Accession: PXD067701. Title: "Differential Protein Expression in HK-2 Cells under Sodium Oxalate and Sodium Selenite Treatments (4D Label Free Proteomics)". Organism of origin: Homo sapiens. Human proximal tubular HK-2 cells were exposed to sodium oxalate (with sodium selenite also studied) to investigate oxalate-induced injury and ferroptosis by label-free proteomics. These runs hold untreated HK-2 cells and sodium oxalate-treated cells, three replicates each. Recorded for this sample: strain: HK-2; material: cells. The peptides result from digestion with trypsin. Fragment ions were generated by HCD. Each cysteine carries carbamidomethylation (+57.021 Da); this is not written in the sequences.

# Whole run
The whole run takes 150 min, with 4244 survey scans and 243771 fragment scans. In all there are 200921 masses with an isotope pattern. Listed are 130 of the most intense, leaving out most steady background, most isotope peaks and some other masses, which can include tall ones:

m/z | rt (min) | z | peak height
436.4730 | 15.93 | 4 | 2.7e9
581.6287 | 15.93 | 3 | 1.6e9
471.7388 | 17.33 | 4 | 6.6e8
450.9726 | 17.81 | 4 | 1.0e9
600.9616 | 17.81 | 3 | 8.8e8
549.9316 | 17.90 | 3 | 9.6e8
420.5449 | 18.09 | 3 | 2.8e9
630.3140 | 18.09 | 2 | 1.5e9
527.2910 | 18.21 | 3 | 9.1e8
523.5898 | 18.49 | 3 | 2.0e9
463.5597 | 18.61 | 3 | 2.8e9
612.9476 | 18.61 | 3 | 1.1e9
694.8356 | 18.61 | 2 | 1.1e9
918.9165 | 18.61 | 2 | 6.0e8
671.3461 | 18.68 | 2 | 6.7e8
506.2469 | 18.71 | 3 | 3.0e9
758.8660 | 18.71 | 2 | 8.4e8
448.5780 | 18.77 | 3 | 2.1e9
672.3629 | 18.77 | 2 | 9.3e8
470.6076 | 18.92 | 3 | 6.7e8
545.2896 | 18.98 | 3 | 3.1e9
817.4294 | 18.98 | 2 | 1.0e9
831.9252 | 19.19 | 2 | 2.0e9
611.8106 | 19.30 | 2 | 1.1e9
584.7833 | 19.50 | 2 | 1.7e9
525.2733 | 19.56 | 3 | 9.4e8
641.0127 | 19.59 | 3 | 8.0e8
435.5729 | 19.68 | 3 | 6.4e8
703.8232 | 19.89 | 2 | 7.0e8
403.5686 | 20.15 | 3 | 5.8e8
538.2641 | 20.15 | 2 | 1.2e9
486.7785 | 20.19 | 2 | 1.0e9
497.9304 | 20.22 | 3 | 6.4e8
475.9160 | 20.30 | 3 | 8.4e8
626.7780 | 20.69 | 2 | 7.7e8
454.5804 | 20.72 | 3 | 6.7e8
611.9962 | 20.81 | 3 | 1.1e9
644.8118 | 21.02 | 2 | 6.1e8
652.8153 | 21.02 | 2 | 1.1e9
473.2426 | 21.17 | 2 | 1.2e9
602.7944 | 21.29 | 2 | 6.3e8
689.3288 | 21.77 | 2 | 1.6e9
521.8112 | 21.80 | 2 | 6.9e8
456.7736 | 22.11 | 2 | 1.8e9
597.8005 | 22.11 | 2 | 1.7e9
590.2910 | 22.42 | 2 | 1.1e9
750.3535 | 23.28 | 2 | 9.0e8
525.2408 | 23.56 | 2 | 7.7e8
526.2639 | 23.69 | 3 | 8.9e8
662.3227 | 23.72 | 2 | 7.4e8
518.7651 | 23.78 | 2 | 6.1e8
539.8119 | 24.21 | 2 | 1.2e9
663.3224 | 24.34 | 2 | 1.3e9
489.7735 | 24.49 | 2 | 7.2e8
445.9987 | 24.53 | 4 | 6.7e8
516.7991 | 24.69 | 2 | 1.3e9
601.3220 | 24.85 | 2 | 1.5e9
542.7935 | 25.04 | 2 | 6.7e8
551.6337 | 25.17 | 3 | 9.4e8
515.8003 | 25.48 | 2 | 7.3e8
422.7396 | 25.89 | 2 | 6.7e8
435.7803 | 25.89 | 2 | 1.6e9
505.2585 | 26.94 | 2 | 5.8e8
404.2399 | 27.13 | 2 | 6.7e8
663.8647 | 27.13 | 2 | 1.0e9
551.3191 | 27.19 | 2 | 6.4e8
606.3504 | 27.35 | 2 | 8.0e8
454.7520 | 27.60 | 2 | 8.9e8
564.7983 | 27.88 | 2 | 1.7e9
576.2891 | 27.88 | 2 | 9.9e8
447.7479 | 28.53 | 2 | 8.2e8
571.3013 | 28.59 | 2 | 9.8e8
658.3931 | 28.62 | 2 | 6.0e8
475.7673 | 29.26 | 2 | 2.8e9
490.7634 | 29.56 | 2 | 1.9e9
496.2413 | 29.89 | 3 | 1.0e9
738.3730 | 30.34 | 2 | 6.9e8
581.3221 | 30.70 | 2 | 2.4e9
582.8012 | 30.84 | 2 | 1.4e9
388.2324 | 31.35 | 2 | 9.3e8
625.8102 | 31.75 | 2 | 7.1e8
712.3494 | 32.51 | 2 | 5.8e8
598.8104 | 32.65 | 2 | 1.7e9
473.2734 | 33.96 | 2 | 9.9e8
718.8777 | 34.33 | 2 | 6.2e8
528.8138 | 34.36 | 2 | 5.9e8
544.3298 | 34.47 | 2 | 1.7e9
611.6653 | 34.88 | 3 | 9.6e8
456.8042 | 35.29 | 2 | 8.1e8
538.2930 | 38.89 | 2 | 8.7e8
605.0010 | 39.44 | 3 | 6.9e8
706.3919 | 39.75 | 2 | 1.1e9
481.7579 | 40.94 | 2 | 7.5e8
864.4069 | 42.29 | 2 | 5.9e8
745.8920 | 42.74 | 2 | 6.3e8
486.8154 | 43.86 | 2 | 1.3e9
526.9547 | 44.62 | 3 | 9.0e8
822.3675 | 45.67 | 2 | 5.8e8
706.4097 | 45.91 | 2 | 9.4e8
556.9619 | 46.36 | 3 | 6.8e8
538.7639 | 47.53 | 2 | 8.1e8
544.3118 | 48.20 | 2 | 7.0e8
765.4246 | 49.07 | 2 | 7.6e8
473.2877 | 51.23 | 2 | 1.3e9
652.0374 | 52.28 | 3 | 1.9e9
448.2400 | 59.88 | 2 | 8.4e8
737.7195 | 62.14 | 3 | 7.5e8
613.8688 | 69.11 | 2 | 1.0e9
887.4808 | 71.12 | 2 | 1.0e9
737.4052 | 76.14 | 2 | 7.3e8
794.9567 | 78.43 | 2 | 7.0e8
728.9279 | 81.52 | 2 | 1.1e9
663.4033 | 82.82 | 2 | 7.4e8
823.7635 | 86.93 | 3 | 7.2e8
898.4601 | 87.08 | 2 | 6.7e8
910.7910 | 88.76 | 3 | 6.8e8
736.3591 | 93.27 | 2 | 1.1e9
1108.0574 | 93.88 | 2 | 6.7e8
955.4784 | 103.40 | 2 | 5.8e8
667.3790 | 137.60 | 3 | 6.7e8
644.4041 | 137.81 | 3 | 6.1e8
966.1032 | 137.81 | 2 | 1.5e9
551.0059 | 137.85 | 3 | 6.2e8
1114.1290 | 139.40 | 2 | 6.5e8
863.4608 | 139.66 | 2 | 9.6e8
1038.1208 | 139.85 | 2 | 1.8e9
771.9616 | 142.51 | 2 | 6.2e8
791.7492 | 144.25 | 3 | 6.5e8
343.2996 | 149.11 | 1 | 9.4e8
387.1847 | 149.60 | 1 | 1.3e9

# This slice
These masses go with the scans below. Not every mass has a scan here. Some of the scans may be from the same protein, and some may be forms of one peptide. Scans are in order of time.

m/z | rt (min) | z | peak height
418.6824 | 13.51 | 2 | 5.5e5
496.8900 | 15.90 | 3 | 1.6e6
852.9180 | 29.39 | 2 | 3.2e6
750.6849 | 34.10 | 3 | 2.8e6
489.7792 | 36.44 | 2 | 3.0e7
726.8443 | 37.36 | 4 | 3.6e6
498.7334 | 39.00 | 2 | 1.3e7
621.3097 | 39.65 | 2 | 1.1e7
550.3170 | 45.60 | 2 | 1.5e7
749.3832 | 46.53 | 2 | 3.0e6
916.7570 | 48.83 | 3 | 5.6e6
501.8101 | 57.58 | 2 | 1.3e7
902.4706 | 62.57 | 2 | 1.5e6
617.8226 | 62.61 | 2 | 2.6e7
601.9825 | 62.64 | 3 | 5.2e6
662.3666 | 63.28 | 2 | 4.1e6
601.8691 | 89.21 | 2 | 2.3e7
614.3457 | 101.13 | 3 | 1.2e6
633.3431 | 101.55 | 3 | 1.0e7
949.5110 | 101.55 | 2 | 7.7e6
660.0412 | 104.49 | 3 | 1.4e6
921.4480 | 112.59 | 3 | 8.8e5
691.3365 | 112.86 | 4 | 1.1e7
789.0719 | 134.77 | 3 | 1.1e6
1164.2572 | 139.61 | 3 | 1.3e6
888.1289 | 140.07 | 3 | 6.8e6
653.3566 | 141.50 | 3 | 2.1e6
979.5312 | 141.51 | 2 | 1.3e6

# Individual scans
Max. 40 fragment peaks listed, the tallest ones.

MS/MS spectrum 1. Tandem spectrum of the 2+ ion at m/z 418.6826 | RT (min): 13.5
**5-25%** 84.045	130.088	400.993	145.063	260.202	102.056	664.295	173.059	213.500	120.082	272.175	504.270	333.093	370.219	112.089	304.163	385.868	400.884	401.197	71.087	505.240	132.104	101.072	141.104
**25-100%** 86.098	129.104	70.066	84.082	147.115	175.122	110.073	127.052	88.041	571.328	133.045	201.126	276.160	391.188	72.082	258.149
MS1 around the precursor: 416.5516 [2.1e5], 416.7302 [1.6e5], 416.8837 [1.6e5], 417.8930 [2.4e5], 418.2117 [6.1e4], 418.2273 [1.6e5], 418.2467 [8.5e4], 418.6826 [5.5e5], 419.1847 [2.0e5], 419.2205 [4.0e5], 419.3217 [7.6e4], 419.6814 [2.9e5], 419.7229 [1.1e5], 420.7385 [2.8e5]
Fragment annotation:
y1 +K 147.115
y2 +E 276.160
y3 +D 391.188
y4 +L 504.270
y5 +C 664.295
b2 +GD 173.059
b3 +C 333.093
y1-H2O 129.104
y1-NH3 130.088
y2-H2O 258.149
a2 145.063
imm(E-H2O) 84.045
imm(K-NH3) 84.082
imm(L/I) 86.098
imm(D) 88.041
imm(E) 102.056
imm(C(cam)) 133.045
Interpretation: GDCLDEK
P(correct): 98%
Source protein: Leucine-rich repeat-containing protein 59 (LRRC59, Q96AG4)

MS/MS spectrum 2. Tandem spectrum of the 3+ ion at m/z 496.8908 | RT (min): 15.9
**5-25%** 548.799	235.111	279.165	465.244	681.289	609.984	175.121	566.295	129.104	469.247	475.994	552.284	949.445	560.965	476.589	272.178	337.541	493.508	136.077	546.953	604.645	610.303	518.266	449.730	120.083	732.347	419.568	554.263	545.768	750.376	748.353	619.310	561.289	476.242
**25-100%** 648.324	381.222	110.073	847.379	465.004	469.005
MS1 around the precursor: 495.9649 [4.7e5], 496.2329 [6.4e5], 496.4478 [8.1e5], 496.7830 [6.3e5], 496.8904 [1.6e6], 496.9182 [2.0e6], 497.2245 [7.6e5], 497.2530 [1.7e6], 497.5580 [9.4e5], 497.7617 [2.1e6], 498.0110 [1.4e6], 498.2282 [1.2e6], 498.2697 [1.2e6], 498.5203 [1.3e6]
Fragment annotation:
y1 +R 175.121
y4 +TYD 554.263
imm(H) 110.073
imm(Y) 136.077
Interpretation: DGPEAEAAGHTYDR
P(correct): 55%
Source protein: GTP-binding protein RAD (RRAD, P55042), if the peptide is right

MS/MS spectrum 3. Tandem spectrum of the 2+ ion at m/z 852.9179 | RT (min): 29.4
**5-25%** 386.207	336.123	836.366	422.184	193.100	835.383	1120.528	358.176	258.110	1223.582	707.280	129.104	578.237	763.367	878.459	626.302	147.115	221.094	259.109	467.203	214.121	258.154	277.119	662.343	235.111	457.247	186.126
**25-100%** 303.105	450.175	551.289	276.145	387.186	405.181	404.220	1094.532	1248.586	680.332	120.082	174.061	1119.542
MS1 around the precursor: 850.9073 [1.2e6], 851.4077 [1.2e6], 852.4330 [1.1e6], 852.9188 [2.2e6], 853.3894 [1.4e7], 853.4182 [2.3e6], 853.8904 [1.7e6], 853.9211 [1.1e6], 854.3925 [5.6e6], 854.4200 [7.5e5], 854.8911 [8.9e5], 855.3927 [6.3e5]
Fragment annotation:
y1 +K 147.115
y6 626.302
y7 +H 763.367
y11 1119.542
y12 +E 1248.586
b4 358.176
b5 +V 457.247
y1-H2O 129.104
y2-H2O 186.126
imm(F) 120.082
Interpretation: SGVNVEGAEVHGFSMGK
P(correct): 90%
Source protein: Prolyl 3-hydroxylase 2 (P3H2, Q8IVL5)

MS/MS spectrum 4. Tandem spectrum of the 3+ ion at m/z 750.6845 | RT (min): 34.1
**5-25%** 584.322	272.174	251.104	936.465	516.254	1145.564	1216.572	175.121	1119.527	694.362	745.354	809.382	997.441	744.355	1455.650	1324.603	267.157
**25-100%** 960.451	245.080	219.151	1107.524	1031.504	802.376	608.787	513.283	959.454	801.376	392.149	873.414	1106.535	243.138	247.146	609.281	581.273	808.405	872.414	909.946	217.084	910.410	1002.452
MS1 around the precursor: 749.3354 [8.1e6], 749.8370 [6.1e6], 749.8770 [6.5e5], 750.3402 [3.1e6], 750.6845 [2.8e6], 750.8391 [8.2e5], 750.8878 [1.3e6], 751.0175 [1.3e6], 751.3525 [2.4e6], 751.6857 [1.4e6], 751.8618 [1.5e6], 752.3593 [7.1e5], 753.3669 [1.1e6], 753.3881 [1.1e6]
Fragment annotation:
y1 +R 175.121
y4 +ENY 581.273
y5 +I 694.362
y6 +N 808.405
y7 +Q 936.465
y10 +EMQ 1324.603
y11 +M 1455.650
y16^2+ 1002.452
b2 +FV 247.146
a2 219.151
Interpretation: FVANPEHMEMQQNIENYR
P(correct): 90%
Source protein: Prolyl 3-hydroxylase 2 (P3H2, Q8IVL5)

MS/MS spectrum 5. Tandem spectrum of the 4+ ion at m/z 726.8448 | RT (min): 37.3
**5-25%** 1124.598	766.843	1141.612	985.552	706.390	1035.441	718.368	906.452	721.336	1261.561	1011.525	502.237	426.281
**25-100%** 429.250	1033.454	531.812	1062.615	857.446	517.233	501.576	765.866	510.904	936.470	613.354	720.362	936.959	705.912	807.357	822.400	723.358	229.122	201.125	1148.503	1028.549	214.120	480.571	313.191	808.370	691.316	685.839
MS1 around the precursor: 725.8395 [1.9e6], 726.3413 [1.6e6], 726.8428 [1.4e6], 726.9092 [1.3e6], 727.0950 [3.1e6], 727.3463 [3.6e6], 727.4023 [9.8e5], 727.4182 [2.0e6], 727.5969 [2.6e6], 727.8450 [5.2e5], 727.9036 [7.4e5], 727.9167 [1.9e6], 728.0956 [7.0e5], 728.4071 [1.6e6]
Fragment annotation:
y6 807.357
y8 +PE 1033.454
y8^2+ 517.233
y9 +D 1148.503
y10 +L 1261.561
b6 723.358
b10 1141.612
b12^2+ +DN 685.839
b13^2+ +C 765.866
b13^3+ 510.904
b14^2+ +L 822.400
b16^2+ +LD 936.470
internal CLLD 502.237
Interpretation: RNDLSHPIHADNCLLDPEANECWK
P(correct): 90%
Source protein: Prolyl 3-hydroxylase 2 (P3H2, Q8IVL5)

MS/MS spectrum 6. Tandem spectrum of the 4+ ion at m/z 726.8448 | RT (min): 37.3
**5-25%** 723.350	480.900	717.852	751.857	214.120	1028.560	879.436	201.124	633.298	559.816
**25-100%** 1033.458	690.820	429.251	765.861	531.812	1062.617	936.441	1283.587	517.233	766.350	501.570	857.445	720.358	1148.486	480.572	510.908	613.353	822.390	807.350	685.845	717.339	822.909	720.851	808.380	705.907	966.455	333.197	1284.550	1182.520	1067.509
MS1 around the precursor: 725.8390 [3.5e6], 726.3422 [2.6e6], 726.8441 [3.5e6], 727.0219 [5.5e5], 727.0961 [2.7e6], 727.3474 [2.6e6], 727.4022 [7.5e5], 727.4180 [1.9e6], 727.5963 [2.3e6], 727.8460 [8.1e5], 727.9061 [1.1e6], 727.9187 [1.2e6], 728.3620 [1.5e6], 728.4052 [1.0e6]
The same precursor as scan 5 and at about the same time. The peaks in common include that scan's b12^2+, b13^2+, b13^3+, b14^2+, y6, y8, y8^2+ and y9.
Fragment annotation:
y2 +WK 333.197
y6 807.350
y8 +PE 1033.458
y8^2+ 517.233
y9 +D 1148.486
b6 723.350
b12^2+ 685.845
b13^2+ +C 765.861
b13^3+ 510.908
b14^2+ +L 822.390
b16^2+ +LD 936.441
Interpretation: RNDLSHPIHADNCLLDPEANECWK
P(correct): 90%
Source protein: Prolyl 3-hydroxylase 2 (P3H2, Q8IVL5)

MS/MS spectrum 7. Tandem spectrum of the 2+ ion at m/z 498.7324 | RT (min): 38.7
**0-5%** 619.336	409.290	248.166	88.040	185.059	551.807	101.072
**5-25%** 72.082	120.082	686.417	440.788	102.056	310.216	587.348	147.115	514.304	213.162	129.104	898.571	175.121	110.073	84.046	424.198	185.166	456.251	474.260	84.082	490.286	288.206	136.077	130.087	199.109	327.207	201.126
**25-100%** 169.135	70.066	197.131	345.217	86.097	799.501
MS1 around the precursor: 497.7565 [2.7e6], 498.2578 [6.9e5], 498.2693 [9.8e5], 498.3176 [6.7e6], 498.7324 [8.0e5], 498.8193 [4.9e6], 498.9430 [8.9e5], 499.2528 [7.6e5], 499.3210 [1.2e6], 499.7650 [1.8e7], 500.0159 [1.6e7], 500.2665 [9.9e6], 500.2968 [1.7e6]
Fragment annotation:
y1 +R 175.121
y2 +I 288.206
y4 +MA 490.286
y5 +E 619.336
a1 88.040
imm(E-H2O) 84.046
imm(L/I) 86.097
imm(E) 102.056
imm(F) 120.082
Interpretation: DDFEMAIR
P(correct): 55%
Source protein: Prolyl 3-hydroxylase 2 (P3H2, Q8IVL5), if the peptide is right

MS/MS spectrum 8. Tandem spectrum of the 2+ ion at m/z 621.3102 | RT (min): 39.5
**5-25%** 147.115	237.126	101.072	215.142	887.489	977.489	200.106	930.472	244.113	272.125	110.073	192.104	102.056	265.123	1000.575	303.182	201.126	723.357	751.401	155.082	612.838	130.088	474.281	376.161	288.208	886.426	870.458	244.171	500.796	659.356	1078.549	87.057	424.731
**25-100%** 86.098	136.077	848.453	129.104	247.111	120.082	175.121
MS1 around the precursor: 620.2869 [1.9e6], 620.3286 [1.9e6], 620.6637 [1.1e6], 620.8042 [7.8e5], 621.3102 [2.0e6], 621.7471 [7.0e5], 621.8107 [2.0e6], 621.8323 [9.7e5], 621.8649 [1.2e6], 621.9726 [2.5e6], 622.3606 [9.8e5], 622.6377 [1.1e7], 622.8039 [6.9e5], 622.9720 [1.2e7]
Fragment annotation:
y1 +R 175.121
y2 +I 288.208
y3 +W 474.281
y5 +NY 751.401
y6 +P 848.453
y6^2+ 424.731
y7 +E 977.489
y8 +T 1078.549
b2 +YT 265.123
b2-H2O 247.111
b3-H2O 376.161
a2 237.126
imm(L/I) 86.098
imm(N) 87.057
imm(E) 102.056
imm(Y) 136.077
Interpretation: YTEPNYWIR
P(correct): 99%
Source protein: Prolyl 3-hydroxylase 2 (P3H2, Q8IVL5)

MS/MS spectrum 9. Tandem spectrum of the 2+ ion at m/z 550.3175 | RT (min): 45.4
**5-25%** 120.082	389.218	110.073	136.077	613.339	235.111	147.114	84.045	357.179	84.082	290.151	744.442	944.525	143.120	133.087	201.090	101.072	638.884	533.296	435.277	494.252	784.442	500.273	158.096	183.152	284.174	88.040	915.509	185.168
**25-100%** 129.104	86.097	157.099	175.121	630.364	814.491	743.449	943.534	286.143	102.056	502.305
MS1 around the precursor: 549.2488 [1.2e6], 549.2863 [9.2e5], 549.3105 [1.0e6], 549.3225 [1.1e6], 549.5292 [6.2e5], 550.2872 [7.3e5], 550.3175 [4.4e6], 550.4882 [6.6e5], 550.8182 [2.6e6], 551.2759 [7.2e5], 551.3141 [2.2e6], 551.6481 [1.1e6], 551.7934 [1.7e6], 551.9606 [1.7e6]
Fragment annotation:
y1 +R 175.121
y2 +D 290.151
y3 +V 389.218
y4 +L 502.305
y5 +Q 630.364
y6 +L 743.449
y7 +A 814.491
y8 +E 943.534
b2 +GV 157.099
b3 +E 286.143
b4 +A 357.179
y1-NH3 158.096
y5-NH3 613.339
a2 129.104
internal EA 201.090
imm(E-H2O) 84.045
imm(L/I) 86.097
imm(D) 88.040
imm(Q) 101.072
imm(E) 102.056
Interpretation: GVEALQLVDR
P(correct): 99%
Source protein: Prolyl 3-hydroxylase 2 (P3H2, Q8IVL5)

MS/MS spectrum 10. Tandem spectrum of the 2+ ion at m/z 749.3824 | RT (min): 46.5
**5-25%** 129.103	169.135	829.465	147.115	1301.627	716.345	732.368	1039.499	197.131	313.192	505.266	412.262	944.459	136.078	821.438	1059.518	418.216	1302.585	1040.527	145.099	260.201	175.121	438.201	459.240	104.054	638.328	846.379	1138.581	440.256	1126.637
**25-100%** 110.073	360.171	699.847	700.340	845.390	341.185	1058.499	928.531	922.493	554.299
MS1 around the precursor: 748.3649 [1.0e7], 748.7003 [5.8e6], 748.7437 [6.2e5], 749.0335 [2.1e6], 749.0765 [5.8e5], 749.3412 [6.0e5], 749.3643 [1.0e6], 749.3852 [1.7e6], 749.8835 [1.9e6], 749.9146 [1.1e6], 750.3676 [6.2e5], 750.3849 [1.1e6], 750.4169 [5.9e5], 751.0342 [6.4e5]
Fragment annotation:
y3 +HGF 360.171
y4 +V 459.240
y7 +GAE 716.345
y8 +E 845.390
y9 +V 944.459
y10 +N 1058.499
y13 +SGV 1301.627
y14^2+ +P 699.847
b2 +VP 197.131
b4 +SG 341.185
b5 +V 440.256
b6 +N 554.299
b12 1138.581
b13^2+ +H 638.328
a2 169.135
a4 313.192
a5 412.262
imm(H) 110.073
Interpretation: VPSGVNVEGAEVHGF
P(correct): 99%
Source protein: Prolyl 3-hydroxylase 2 (P3H2, Q8IVL5)

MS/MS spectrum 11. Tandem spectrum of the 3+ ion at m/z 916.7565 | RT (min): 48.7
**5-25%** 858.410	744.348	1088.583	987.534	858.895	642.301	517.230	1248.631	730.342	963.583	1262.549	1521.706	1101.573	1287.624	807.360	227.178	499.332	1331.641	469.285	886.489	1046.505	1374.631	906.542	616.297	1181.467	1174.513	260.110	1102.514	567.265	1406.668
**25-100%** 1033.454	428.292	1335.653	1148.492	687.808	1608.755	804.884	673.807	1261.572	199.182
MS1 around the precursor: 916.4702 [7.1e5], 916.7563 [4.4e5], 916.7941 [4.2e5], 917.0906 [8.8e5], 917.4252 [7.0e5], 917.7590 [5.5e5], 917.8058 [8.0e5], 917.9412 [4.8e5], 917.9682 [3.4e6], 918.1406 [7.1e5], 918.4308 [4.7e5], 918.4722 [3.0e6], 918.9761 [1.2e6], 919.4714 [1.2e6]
Against scan 5, this peptide measures about 156.10 Da lighter. Recurring here: scan 5's y6, y8, y8^2+, y9 and y10. Shifted by that mass, divided by the ion's charge: scan 5's b6 to 567.265 (b5 here), b13^2+ to 687.808 (b12^2+ here), b14^2+ to 744.348 (b13^2+ here), b16^2+ to 858.410 (b15^2+ here).
Fragment annotation:
y6 807.360
y8 +PE 1033.454
y8^2+ 517.230
y9 +D 1148.492
y10 +L 1261.572
y11 +L 1374.631
b5 567.265
b12^2+ 687.808
b13^2+ +L 744.348
b15^2+ +LD 858.410
Interpretation: NDLSHPIHADNCLLDPEANECWK
P(correct): 60%
Source protein: Prolyl 3-hydroxylase 2 (P3H2, Q8IVL5), if the peptide is right

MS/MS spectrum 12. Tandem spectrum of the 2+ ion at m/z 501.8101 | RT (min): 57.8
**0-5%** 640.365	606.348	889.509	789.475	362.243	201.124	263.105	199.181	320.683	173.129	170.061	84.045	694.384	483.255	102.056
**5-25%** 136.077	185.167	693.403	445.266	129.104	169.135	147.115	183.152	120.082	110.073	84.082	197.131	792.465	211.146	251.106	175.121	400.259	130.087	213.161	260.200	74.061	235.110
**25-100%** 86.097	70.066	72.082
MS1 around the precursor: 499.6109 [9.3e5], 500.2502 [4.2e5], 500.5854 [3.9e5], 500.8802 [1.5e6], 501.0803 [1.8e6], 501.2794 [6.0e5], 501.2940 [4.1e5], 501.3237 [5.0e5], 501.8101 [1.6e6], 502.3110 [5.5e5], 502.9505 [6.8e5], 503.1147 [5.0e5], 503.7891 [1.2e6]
Fragment annotation:
y1 +K 147.115
y2 +L 260.200
y6 693.403
y7 +V 792.465
y8^2+ +P 445.266
b2 +LP 211.146
y1-H2O 129.104
y1-NH3 130.087
a2 183.152
internal PV-CO 169.135
internal PV 197.131
internal SF 235.110
imm(P) 70.066
imm(V) 72.082
imm(Q-NH3) 84.045
imm(K-NH3) 84.082
imm(L/I) 86.097
imm(F) 120.082
Interpretation: LPVSFAQLK
P(correct): 99%
Source protein: Leucine-rich repeat-containing protein 59 (LRRC59, Q96AG4)

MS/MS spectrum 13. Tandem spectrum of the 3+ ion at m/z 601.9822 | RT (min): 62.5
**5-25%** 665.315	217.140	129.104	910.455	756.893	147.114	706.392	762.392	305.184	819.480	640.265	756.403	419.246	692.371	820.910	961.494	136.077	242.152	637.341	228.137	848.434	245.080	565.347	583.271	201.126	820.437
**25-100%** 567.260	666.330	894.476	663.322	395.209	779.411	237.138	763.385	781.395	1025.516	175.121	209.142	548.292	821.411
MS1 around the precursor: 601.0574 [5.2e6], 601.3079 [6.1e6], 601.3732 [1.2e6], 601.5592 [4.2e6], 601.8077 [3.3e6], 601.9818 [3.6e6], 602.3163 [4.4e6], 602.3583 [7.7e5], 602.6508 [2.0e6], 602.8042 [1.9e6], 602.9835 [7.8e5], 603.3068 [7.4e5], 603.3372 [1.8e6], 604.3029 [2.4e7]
Fragment annotation:
y1 +R 175.121
y3 +GY 395.209
y5 +GD 567.260
y6 +V 666.330
y7 +L 779.411
y8 +M 910.455
b6 637.341
b8 +SG 781.395
b9 +I 894.476
b10 +M 1025.516
y7-NH3 762.392
b5-H2O 548.292
b8-H2O 763.385
imm(Y) 136.077
Interpretation: ELHSVASGIMLVGDGYR
P(correct): 99%
Source protein: Prolyl 3-hydroxylase 2 (P3H2, Q8IVL5)

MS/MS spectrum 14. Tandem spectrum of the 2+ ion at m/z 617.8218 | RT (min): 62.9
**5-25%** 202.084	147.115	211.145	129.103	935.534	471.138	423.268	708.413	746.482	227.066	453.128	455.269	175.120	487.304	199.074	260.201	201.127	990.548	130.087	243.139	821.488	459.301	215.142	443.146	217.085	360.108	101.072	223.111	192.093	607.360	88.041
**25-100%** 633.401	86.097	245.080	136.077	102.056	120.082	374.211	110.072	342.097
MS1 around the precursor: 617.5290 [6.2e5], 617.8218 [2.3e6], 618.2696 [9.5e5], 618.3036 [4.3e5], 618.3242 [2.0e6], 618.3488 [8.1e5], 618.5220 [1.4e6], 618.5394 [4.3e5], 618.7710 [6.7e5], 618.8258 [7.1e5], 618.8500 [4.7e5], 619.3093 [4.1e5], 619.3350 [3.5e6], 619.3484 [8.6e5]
Fragment annotation:
y1 +K 147.115
y2 +L 260.201
y3 +Y 423.268
y5 +PL 633.401
y6 +I 746.482
y8 +DE 990.548
b2 +ED 245.080
b3 +D 360.108
y1-H2O 129.103
y1-NH3 130.087
b2-H2O 227.066
b3-H2O 342.097
b4-H2O 471.138
a1 102.056
a2 217.085
internal IP 211.145
internal EI-CO 215.142
internal EI 243.139
internal PLY 374.211
imm(L/I) 86.097
imm(D) 88.041
imm(Y) 136.077
Interpretation: EDDEIPLYLK
P(correct): 99%
Source protein: Cytochrome c oxidase subunit 7A2, mitochondrial (COX7A2, P14406)

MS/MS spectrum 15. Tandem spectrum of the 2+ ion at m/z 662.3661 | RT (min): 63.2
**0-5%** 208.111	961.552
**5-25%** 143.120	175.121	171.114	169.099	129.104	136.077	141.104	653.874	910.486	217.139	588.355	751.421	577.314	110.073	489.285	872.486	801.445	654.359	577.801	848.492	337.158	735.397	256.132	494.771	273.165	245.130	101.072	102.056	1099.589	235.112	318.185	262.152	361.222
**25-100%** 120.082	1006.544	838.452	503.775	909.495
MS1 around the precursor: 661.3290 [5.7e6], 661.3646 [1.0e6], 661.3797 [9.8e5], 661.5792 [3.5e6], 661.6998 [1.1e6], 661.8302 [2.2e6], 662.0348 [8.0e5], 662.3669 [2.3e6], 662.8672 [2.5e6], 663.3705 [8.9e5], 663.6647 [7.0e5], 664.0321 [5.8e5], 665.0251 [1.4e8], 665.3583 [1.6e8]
Fragment annotation:
y1 +R 175.121
y2 +S 262.152
y3 +V 361.222
y4 +Q 489.285
y5 +V 588.355
y6 +Y 751.421
y7 +S 838.452
y8 +A 909.495
y9 +P 1006.544
y9^2+ 503.775
y10^2+ +F 577.314
b2 +GI 171.114
b3 +F 318.185
y2-NH3 245.130
y9-H2O^2+ 494.771
a2 143.120
internal PA-CO 141.104
internal PA 169.099
internal PAS 256.132
imm(Q) 101.072
imm(F) 120.082
imm(Y) 136.077
Interpretation: GIFPASYVQVSR
P(correct): 99%
Source protein: Vinexin (SORBS3, O60504)

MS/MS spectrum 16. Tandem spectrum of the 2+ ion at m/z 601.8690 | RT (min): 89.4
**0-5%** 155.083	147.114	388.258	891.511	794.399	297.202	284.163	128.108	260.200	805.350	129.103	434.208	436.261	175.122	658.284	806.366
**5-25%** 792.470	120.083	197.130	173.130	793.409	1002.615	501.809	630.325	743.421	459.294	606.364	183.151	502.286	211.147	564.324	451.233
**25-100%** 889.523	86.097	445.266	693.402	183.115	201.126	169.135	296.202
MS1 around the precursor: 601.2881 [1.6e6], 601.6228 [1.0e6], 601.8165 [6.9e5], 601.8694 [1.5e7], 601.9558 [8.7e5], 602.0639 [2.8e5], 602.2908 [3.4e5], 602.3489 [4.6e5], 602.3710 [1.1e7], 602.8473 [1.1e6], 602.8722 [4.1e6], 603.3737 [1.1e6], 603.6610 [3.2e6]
Against scan 12, this peptide measures about 200.12 Da heavier. Shared peaks include scan 12's y1, y2, y6, y7 and y8^2+.
Fragment annotation:
y1 +K 147.114
y2 +L 260.200
y3 +Q 388.258
y4 +A 459.294
y5 +F 606.364
y6 +S 693.402
y7 +V 792.470
y8 +P 889.523
y8^2+ 445.266
y9 +L 1002.615
y9^2+ 501.809
b2 +VT 201.126
y1-H2O 129.103
y8-H2O^2+ 436.261
b2-H2O 183.115
b3-H2O 296.202
a2 173.130
internal PV-CO 169.135
internal LP-CO 183.151
internal PV 197.130
internal LP 211.147
internal PVS 284.163
internal SFAQ 434.208
imm(L/I) 86.097
imm(F) 120.083
Interpretation: VTLPVSFAQLK
P(correct): 99%
Source protein: Leucine-rich repeat-containing protein 59 (LRRC59, Q96AG4)

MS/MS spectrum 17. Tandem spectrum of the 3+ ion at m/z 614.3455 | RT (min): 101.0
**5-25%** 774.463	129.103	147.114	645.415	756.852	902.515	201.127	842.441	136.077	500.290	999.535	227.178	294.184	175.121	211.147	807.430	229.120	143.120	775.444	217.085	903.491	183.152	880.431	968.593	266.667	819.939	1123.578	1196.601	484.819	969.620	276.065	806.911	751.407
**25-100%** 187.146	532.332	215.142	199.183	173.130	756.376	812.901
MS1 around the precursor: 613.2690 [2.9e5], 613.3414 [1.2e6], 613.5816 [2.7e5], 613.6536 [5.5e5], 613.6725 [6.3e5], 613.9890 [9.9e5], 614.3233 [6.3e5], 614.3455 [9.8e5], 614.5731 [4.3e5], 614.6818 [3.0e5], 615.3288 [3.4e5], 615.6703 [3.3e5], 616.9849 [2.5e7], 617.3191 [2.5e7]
Fragment annotation:
y1 +R 175.121
y4 +PLF 532.332
y4^2+ 266.667
y5 +L 645.415
y6 +E 774.463
y8 +GA 902.515
y9^2+ +P 500.290
b2 +LP 211.147
b9 842.441
b13 1196.601
y16-NH3^2+ 807.430
a2 183.152
Interpretation: LPPPPPGEGPGAELPLFR
P(correct): 90%
Source protein: Prolyl 3-hydroxylase 2 (P3H2, Q8IVL5)

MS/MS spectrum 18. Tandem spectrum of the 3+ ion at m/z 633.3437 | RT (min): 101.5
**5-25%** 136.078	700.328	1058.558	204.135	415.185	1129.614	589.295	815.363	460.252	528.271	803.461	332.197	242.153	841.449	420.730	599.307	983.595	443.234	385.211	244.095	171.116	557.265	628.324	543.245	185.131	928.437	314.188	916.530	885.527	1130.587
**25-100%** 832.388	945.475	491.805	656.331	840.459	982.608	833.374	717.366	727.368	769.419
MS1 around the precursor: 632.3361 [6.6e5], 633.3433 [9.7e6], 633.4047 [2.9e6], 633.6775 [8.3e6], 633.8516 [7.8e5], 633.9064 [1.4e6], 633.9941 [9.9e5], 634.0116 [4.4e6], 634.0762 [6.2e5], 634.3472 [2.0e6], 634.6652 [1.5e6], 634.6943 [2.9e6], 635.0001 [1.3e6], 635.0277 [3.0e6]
Fragment annotation:
y2 +GK 204.135
y3 +Q 332.197
y4 +Q 460.252
y5 +E 589.295
y6 +Q 717.366
y7 +D 832.388
y8 +L 945.475
y9 +I 1058.558
y10 +A 1129.614
b2 +IQ 242.153
b5 +ADE 557.265
b6 +V 656.331
b7 +I 769.419
b8 +A 840.459
y3-H2O 314.188
y4-NH3 443.234
y6-NH3 700.328
y7-NH3 815.363
y8-NH3 928.437
internal IA 185.131
internal DQ 244.095
internal ADEV 415.185
Interpretation: IQADEVIAILDQEQQGK
P(correct): 99%
Source protein: Prolyl 3-hydroxylase 2 (P3H2, Q8IVL5)

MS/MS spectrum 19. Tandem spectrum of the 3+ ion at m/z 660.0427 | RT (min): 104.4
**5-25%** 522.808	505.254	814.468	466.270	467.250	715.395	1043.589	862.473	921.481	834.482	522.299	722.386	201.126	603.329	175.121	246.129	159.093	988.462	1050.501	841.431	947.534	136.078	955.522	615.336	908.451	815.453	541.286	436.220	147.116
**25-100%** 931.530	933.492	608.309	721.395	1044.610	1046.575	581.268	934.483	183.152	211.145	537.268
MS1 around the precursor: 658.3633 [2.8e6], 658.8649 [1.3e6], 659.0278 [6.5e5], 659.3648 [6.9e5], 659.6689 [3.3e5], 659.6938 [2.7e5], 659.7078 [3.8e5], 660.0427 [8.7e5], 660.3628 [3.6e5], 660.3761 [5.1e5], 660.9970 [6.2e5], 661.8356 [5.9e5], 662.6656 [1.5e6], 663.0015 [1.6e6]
Fragment annotation:
y1 +R 175.121
y4 +SSS 436.220
y5 +T 537.268
y6 +A 608.309
y7 +L 721.395
y8 +L 834.482
y9 +P 931.530
y9^2+ 466.270
y10 +L 1044.610
y10^2+ 522.808
b5 581.268
b9 933.492
b9^2+ 467.250
b10 +L 1046.575
internal IP-CO 183.152
internal IP 211.145
Interpretation: SQDHIPLAALPLLATSSSR picked at isotope +1
P(correct): 90%

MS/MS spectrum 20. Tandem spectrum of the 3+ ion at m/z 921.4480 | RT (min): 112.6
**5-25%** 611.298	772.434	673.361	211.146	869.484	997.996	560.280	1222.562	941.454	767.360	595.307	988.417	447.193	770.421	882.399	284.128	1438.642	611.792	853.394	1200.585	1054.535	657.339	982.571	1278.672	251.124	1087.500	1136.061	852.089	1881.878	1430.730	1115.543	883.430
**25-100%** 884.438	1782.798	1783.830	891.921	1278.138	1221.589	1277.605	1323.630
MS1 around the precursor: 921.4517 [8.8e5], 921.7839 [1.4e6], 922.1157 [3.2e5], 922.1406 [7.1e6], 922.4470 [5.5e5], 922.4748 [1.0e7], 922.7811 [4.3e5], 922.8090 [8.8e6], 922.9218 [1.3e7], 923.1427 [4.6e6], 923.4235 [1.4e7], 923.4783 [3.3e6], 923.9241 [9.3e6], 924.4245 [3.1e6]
Fragment annotation:
y7 988.417
y9 +LV 1200.585
Interpretation: AGLYEAIADHYMQVLVCQHECVR
P(correct): 60%
Source protein: Prolyl 3-hydroxylase 2 (P3H2, Q8IVL5), if the peptide is right

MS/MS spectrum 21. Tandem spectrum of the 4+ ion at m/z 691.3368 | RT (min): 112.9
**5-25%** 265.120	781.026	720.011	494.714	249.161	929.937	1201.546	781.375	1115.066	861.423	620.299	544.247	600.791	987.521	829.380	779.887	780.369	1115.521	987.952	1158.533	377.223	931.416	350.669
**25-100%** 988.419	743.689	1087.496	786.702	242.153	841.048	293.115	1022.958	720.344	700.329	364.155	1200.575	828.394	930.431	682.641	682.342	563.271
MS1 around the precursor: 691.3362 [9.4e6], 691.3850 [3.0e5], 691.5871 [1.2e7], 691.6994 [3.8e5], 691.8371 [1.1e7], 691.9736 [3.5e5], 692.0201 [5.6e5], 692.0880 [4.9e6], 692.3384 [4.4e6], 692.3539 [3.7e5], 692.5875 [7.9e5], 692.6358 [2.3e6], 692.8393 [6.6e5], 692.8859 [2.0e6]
Fragment annotation:
y4 563.271
y5 +H 700.329
y5^2+ 350.669
y6 +Q 828.394
y7 +C 988.419
y7^2+ 494.714
y8 +V 1087.496
y8^2+ 544.247
y9 +L 1200.575
y9^2+ 600.791
y12^2+ +MQV 779.887
y13^2+ +Y 861.423
y14^2+ +H 929.937
y14^3+ 620.299
y16^2+ +AD 1022.958
y17^3+ +I 720.011
y18^3+ +A 743.689
y19^3+ +E 786.702
y20^3+ +Y 841.048
b3 +AGL 242.153
internal YE-CO 265.120
internal YE 293.115
internal YEA 364.155
y17^3+ M+1 720.344
y14^2+ M+1 930.431
Interpretation: AGLYEAIADHYMQVLVCQHECVR
P(correct): 99%
Source protein: Prolyl 3-hydroxylase 2 (P3H2, Q8IVL5)

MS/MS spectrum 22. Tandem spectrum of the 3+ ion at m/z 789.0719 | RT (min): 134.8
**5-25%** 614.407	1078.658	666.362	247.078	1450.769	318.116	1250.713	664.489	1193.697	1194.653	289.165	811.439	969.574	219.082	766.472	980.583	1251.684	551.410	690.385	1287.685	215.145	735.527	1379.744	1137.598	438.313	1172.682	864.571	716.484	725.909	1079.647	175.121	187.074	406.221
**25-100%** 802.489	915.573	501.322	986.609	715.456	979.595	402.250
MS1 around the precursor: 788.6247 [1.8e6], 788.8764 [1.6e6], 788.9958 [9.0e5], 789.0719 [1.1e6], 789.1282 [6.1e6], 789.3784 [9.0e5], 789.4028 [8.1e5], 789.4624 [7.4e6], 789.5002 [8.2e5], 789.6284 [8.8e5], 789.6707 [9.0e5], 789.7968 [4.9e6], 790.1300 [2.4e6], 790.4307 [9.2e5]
Fragment annotation: none made
Interpretation: unknown

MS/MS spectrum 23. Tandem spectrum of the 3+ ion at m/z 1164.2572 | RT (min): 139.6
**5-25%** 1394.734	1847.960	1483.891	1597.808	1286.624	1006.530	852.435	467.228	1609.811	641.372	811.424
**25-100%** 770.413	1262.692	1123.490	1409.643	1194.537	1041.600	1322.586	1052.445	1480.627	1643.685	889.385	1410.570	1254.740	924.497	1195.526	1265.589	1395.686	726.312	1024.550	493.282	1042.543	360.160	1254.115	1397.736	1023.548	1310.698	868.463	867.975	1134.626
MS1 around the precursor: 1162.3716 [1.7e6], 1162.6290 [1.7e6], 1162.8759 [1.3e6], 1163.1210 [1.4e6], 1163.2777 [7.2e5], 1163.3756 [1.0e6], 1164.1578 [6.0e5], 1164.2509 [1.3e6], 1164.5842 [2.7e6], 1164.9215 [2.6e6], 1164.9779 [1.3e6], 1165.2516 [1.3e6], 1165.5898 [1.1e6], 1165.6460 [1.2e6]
Fragment annotation:
y3 +YER 467.228
y6 +SGD 726.312
y7 +Y 889.385
y8 +Y 1052.445
y9 +A 1123.490
y10 +A 1194.537
y12 +GA 1322.586
y14 +AS 1480.627
y15 +Y 1643.685
b5 641.372
b6 +E 770.413
b8 +PG 924.497
b10 +PL 1134.626
b11 +Q 1262.692
b14^2+ +PFD 811.424
b15^2+ +L 867.975
b16 +L 1847.960
internal PFD 360.160
internal PGPLQ 493.282
Interpretation: RELELEPGPLQPFDLLYASGAAAYYSGDYER
P(correct): 90%
Source protein: Prolyl 3-hydroxylase 2 (P3H2, Q8IVL5)

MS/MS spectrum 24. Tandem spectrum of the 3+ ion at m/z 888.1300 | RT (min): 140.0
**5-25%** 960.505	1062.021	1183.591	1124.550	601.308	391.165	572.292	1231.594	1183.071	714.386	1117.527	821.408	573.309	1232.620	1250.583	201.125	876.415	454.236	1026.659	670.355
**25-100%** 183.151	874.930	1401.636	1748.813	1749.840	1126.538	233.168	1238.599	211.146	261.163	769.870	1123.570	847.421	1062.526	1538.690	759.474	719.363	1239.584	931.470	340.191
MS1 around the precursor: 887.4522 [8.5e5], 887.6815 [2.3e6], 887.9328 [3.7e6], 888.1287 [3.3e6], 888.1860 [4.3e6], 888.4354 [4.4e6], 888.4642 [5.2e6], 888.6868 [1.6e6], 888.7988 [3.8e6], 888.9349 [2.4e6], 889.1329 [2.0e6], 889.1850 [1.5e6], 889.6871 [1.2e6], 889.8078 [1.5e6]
Fragment annotation:
y4 572.292
y5 +F 719.363
y6 +Q 847.421
y7 +L 960.505
y8 +Y 1123.570
y9 +D 1238.599
y10 +Y 1401.636
y11 +H 1538.690
y11^2+ 769.870
y13 +PL 1748.813
y13^2+ 874.930
y14^2+ +L 931.470
y16^2+ +NF 1062.021
y17^2+ +E 1126.538
y18^2+ +I 1183.071
y19^2+ +P 1231.594
b2 +LS 201.125
y17-H2O^2+ 1117.527
internal PI-CO 183.151
internal PI 211.146
internal FL-CO 233.168
internal FL 261.163
internal PIE 340.191
internal ENF 391.165
internal PIENFL 714.386
y16^2+ M+1 1062.526
Interpretation: LSPIENFLPLHYDYLQFAYYR
P(correct): 99%
Source protein: Prolyl 3-hydroxylase 2 (P3H2, Q8IVL5)

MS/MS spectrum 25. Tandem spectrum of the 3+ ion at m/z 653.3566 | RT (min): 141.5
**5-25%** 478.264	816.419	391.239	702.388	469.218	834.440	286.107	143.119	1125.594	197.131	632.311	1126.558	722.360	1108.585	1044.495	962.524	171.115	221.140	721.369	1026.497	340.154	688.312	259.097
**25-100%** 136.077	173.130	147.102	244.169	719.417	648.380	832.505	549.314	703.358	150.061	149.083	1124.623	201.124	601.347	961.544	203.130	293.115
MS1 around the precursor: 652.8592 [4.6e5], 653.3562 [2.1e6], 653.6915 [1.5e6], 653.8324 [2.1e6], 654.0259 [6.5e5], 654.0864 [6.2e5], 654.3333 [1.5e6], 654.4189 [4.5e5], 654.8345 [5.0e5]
Fragment annotation:
y2 +PK 244.169
y3 +F 391.239
y4 +S 478.264
y5 +A 549.314
y6 +V 648.380
y7 +A 719.417
y8 +L 832.505
y9 +E 961.544
y10 +Y 1124.623
b2 +TV 201.124
b8 721.369
b9 +I 834.440
b11 +YE 1126.558
y7-NH3 702.388
b7-H2O 632.311
b8-H2O 703.358
b9-H2O 816.419
a2 173.130
internal AV-CO 143.119
internal AV 171.115
internal YE 293.115
imm(Y) 136.077
Interpretation: TVGGTAYAIYELAVASFPK
P(correct): 99%
Source protein: Cytochrome c oxidase subunit 7A2, mitochondrial (COX7A2, P14406)

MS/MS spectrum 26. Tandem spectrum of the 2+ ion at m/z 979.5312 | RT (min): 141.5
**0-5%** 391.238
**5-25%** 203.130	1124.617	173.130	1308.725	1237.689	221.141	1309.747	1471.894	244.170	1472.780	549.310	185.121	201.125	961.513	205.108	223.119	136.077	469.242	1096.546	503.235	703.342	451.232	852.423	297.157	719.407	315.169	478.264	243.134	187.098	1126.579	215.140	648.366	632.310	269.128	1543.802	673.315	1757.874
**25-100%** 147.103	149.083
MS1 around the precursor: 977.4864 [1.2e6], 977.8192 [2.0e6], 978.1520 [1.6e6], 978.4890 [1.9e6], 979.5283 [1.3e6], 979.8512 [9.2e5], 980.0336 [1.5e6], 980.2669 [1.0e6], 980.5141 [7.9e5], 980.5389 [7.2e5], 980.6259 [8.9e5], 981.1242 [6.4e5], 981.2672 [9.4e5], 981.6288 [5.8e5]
Same neutral mass as scan 25, at another charge and at about the same time. Recurring here: scan 25's b2, y2, y3, y4, y5, y6, y7 and y10.
Fragment annotation:
y2 +PK 244.170
y3 +F 391.238
y4 +S 478.264
y5 +A 549.310
y6 +V 648.366
y7 +A 719.407
y10 +YEL 1124.617
y11 +I 1237.689
y12 +A 1308.725
b2 +TV 201.125
b4 +GG 315.169
b4-H2O 297.157
b6-H2O 469.242
b7-H2O 632.310
b8-H2O 703.342
a2 173.130
imm(Y) 136.077
Interpretation: TVGGTAYAIYELAVASFPK
P(correct): 99%
Source protein: Cytochrome c oxidase subunit 7A2, mitochondrial (COX7A2, P14406)

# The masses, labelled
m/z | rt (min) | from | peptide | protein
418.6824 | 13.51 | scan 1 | GDCLDEK | LRRC59
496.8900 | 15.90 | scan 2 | DGPEAEAAGHTYDR (uncertain) | RRAD, if the peptide is right
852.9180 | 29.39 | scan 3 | SGVNVEGAEVHGFSMGK | P3H2
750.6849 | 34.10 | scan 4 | FVANPEHMEMQQNIENYR | P3H2
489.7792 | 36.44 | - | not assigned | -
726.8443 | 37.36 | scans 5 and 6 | RNDLSHPIHADNCLLDPEANECWK | P3H2
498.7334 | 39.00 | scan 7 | DDFEMAIR (uncertain) | P3H2, if the peptide is right
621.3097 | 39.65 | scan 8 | YTEPNYWIR | P3H2
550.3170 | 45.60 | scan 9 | GVEALQLVDR | P3H2
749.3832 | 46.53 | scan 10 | VPSGVNVEGAEVHGF | P3H2
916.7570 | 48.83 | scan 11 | NDLSHPIHADNCLLDPEANECWK (uncertain) | P3H2, if the peptide is right
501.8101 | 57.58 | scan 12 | LPVSFAQLK | LRRC59
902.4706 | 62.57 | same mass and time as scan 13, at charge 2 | ELHSVASGIMLVGDGYR | P3H2
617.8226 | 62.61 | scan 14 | EDDEIPLYLK | COX7A2
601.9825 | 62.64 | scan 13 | ELHSVASGIMLVGDGYR | P3H2
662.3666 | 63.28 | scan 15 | GIFPASYVQVSR | SORBS3
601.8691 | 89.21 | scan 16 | VTLPVSFAQLK | LRRC59
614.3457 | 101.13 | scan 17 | LPPPPPGEGPGAELPLFR | P3H2
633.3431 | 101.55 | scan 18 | IQADEVIAILDQEQQGK | P3H2
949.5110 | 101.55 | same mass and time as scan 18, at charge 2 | IQADEVIAILDQEQQGK | P3H2
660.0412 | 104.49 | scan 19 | SQDHIPLAALPLLATSSSR picked at isotope +1 | -
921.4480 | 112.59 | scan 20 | AGLYEAIADHYMQVLVCQHECVR (uncertain) | P3H2, if the peptide is right
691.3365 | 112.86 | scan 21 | AGLYEAIADHYMQVLVCQHECVR | P3H2
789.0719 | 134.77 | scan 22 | not assigned | -
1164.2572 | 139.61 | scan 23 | RELELEPGPLQPFDLLYASGAAAYYSGDYER | P3H2
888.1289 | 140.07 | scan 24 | LSPIENFLPLHYDYLQFAYYR | P3H2
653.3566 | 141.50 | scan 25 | TVGGTAYAIYELAVASFPK | COX7A2
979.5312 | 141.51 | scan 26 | TVGGTAYAIYELAVASFPK | COX7A2

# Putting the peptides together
- Scans 1, 12 and 16: 3 peptides of Leucine-rich repeat-containing protein 59 (LRRC59, Q96AG4). These scans cover residues 98-108 and 129-135 of its 307 residues.
- Scans 3, 4, 5, 6, 8, 9, 10, 13, 17, 18, 21, 23 and 24: 12 peptides of Prolyl 3-hydroxylase 2 (P3H2, Q8IVL5). These scans cover residues 32-62, 94-111, 175-192, 196-205, 267-289, 298-318, 393-401, 411-429, 478-494, 572-595 and 681-697 of its 708 residues. Scans 7, 11 and 20 may belong here too.
- Scans 14, 25 and 26: 2 peptides of Cytochrome c oxidase subunit 7A2, mitochondrial (COX7A2, P14406). These scans cover residues 37-46 and 62-80 of its 83 residues.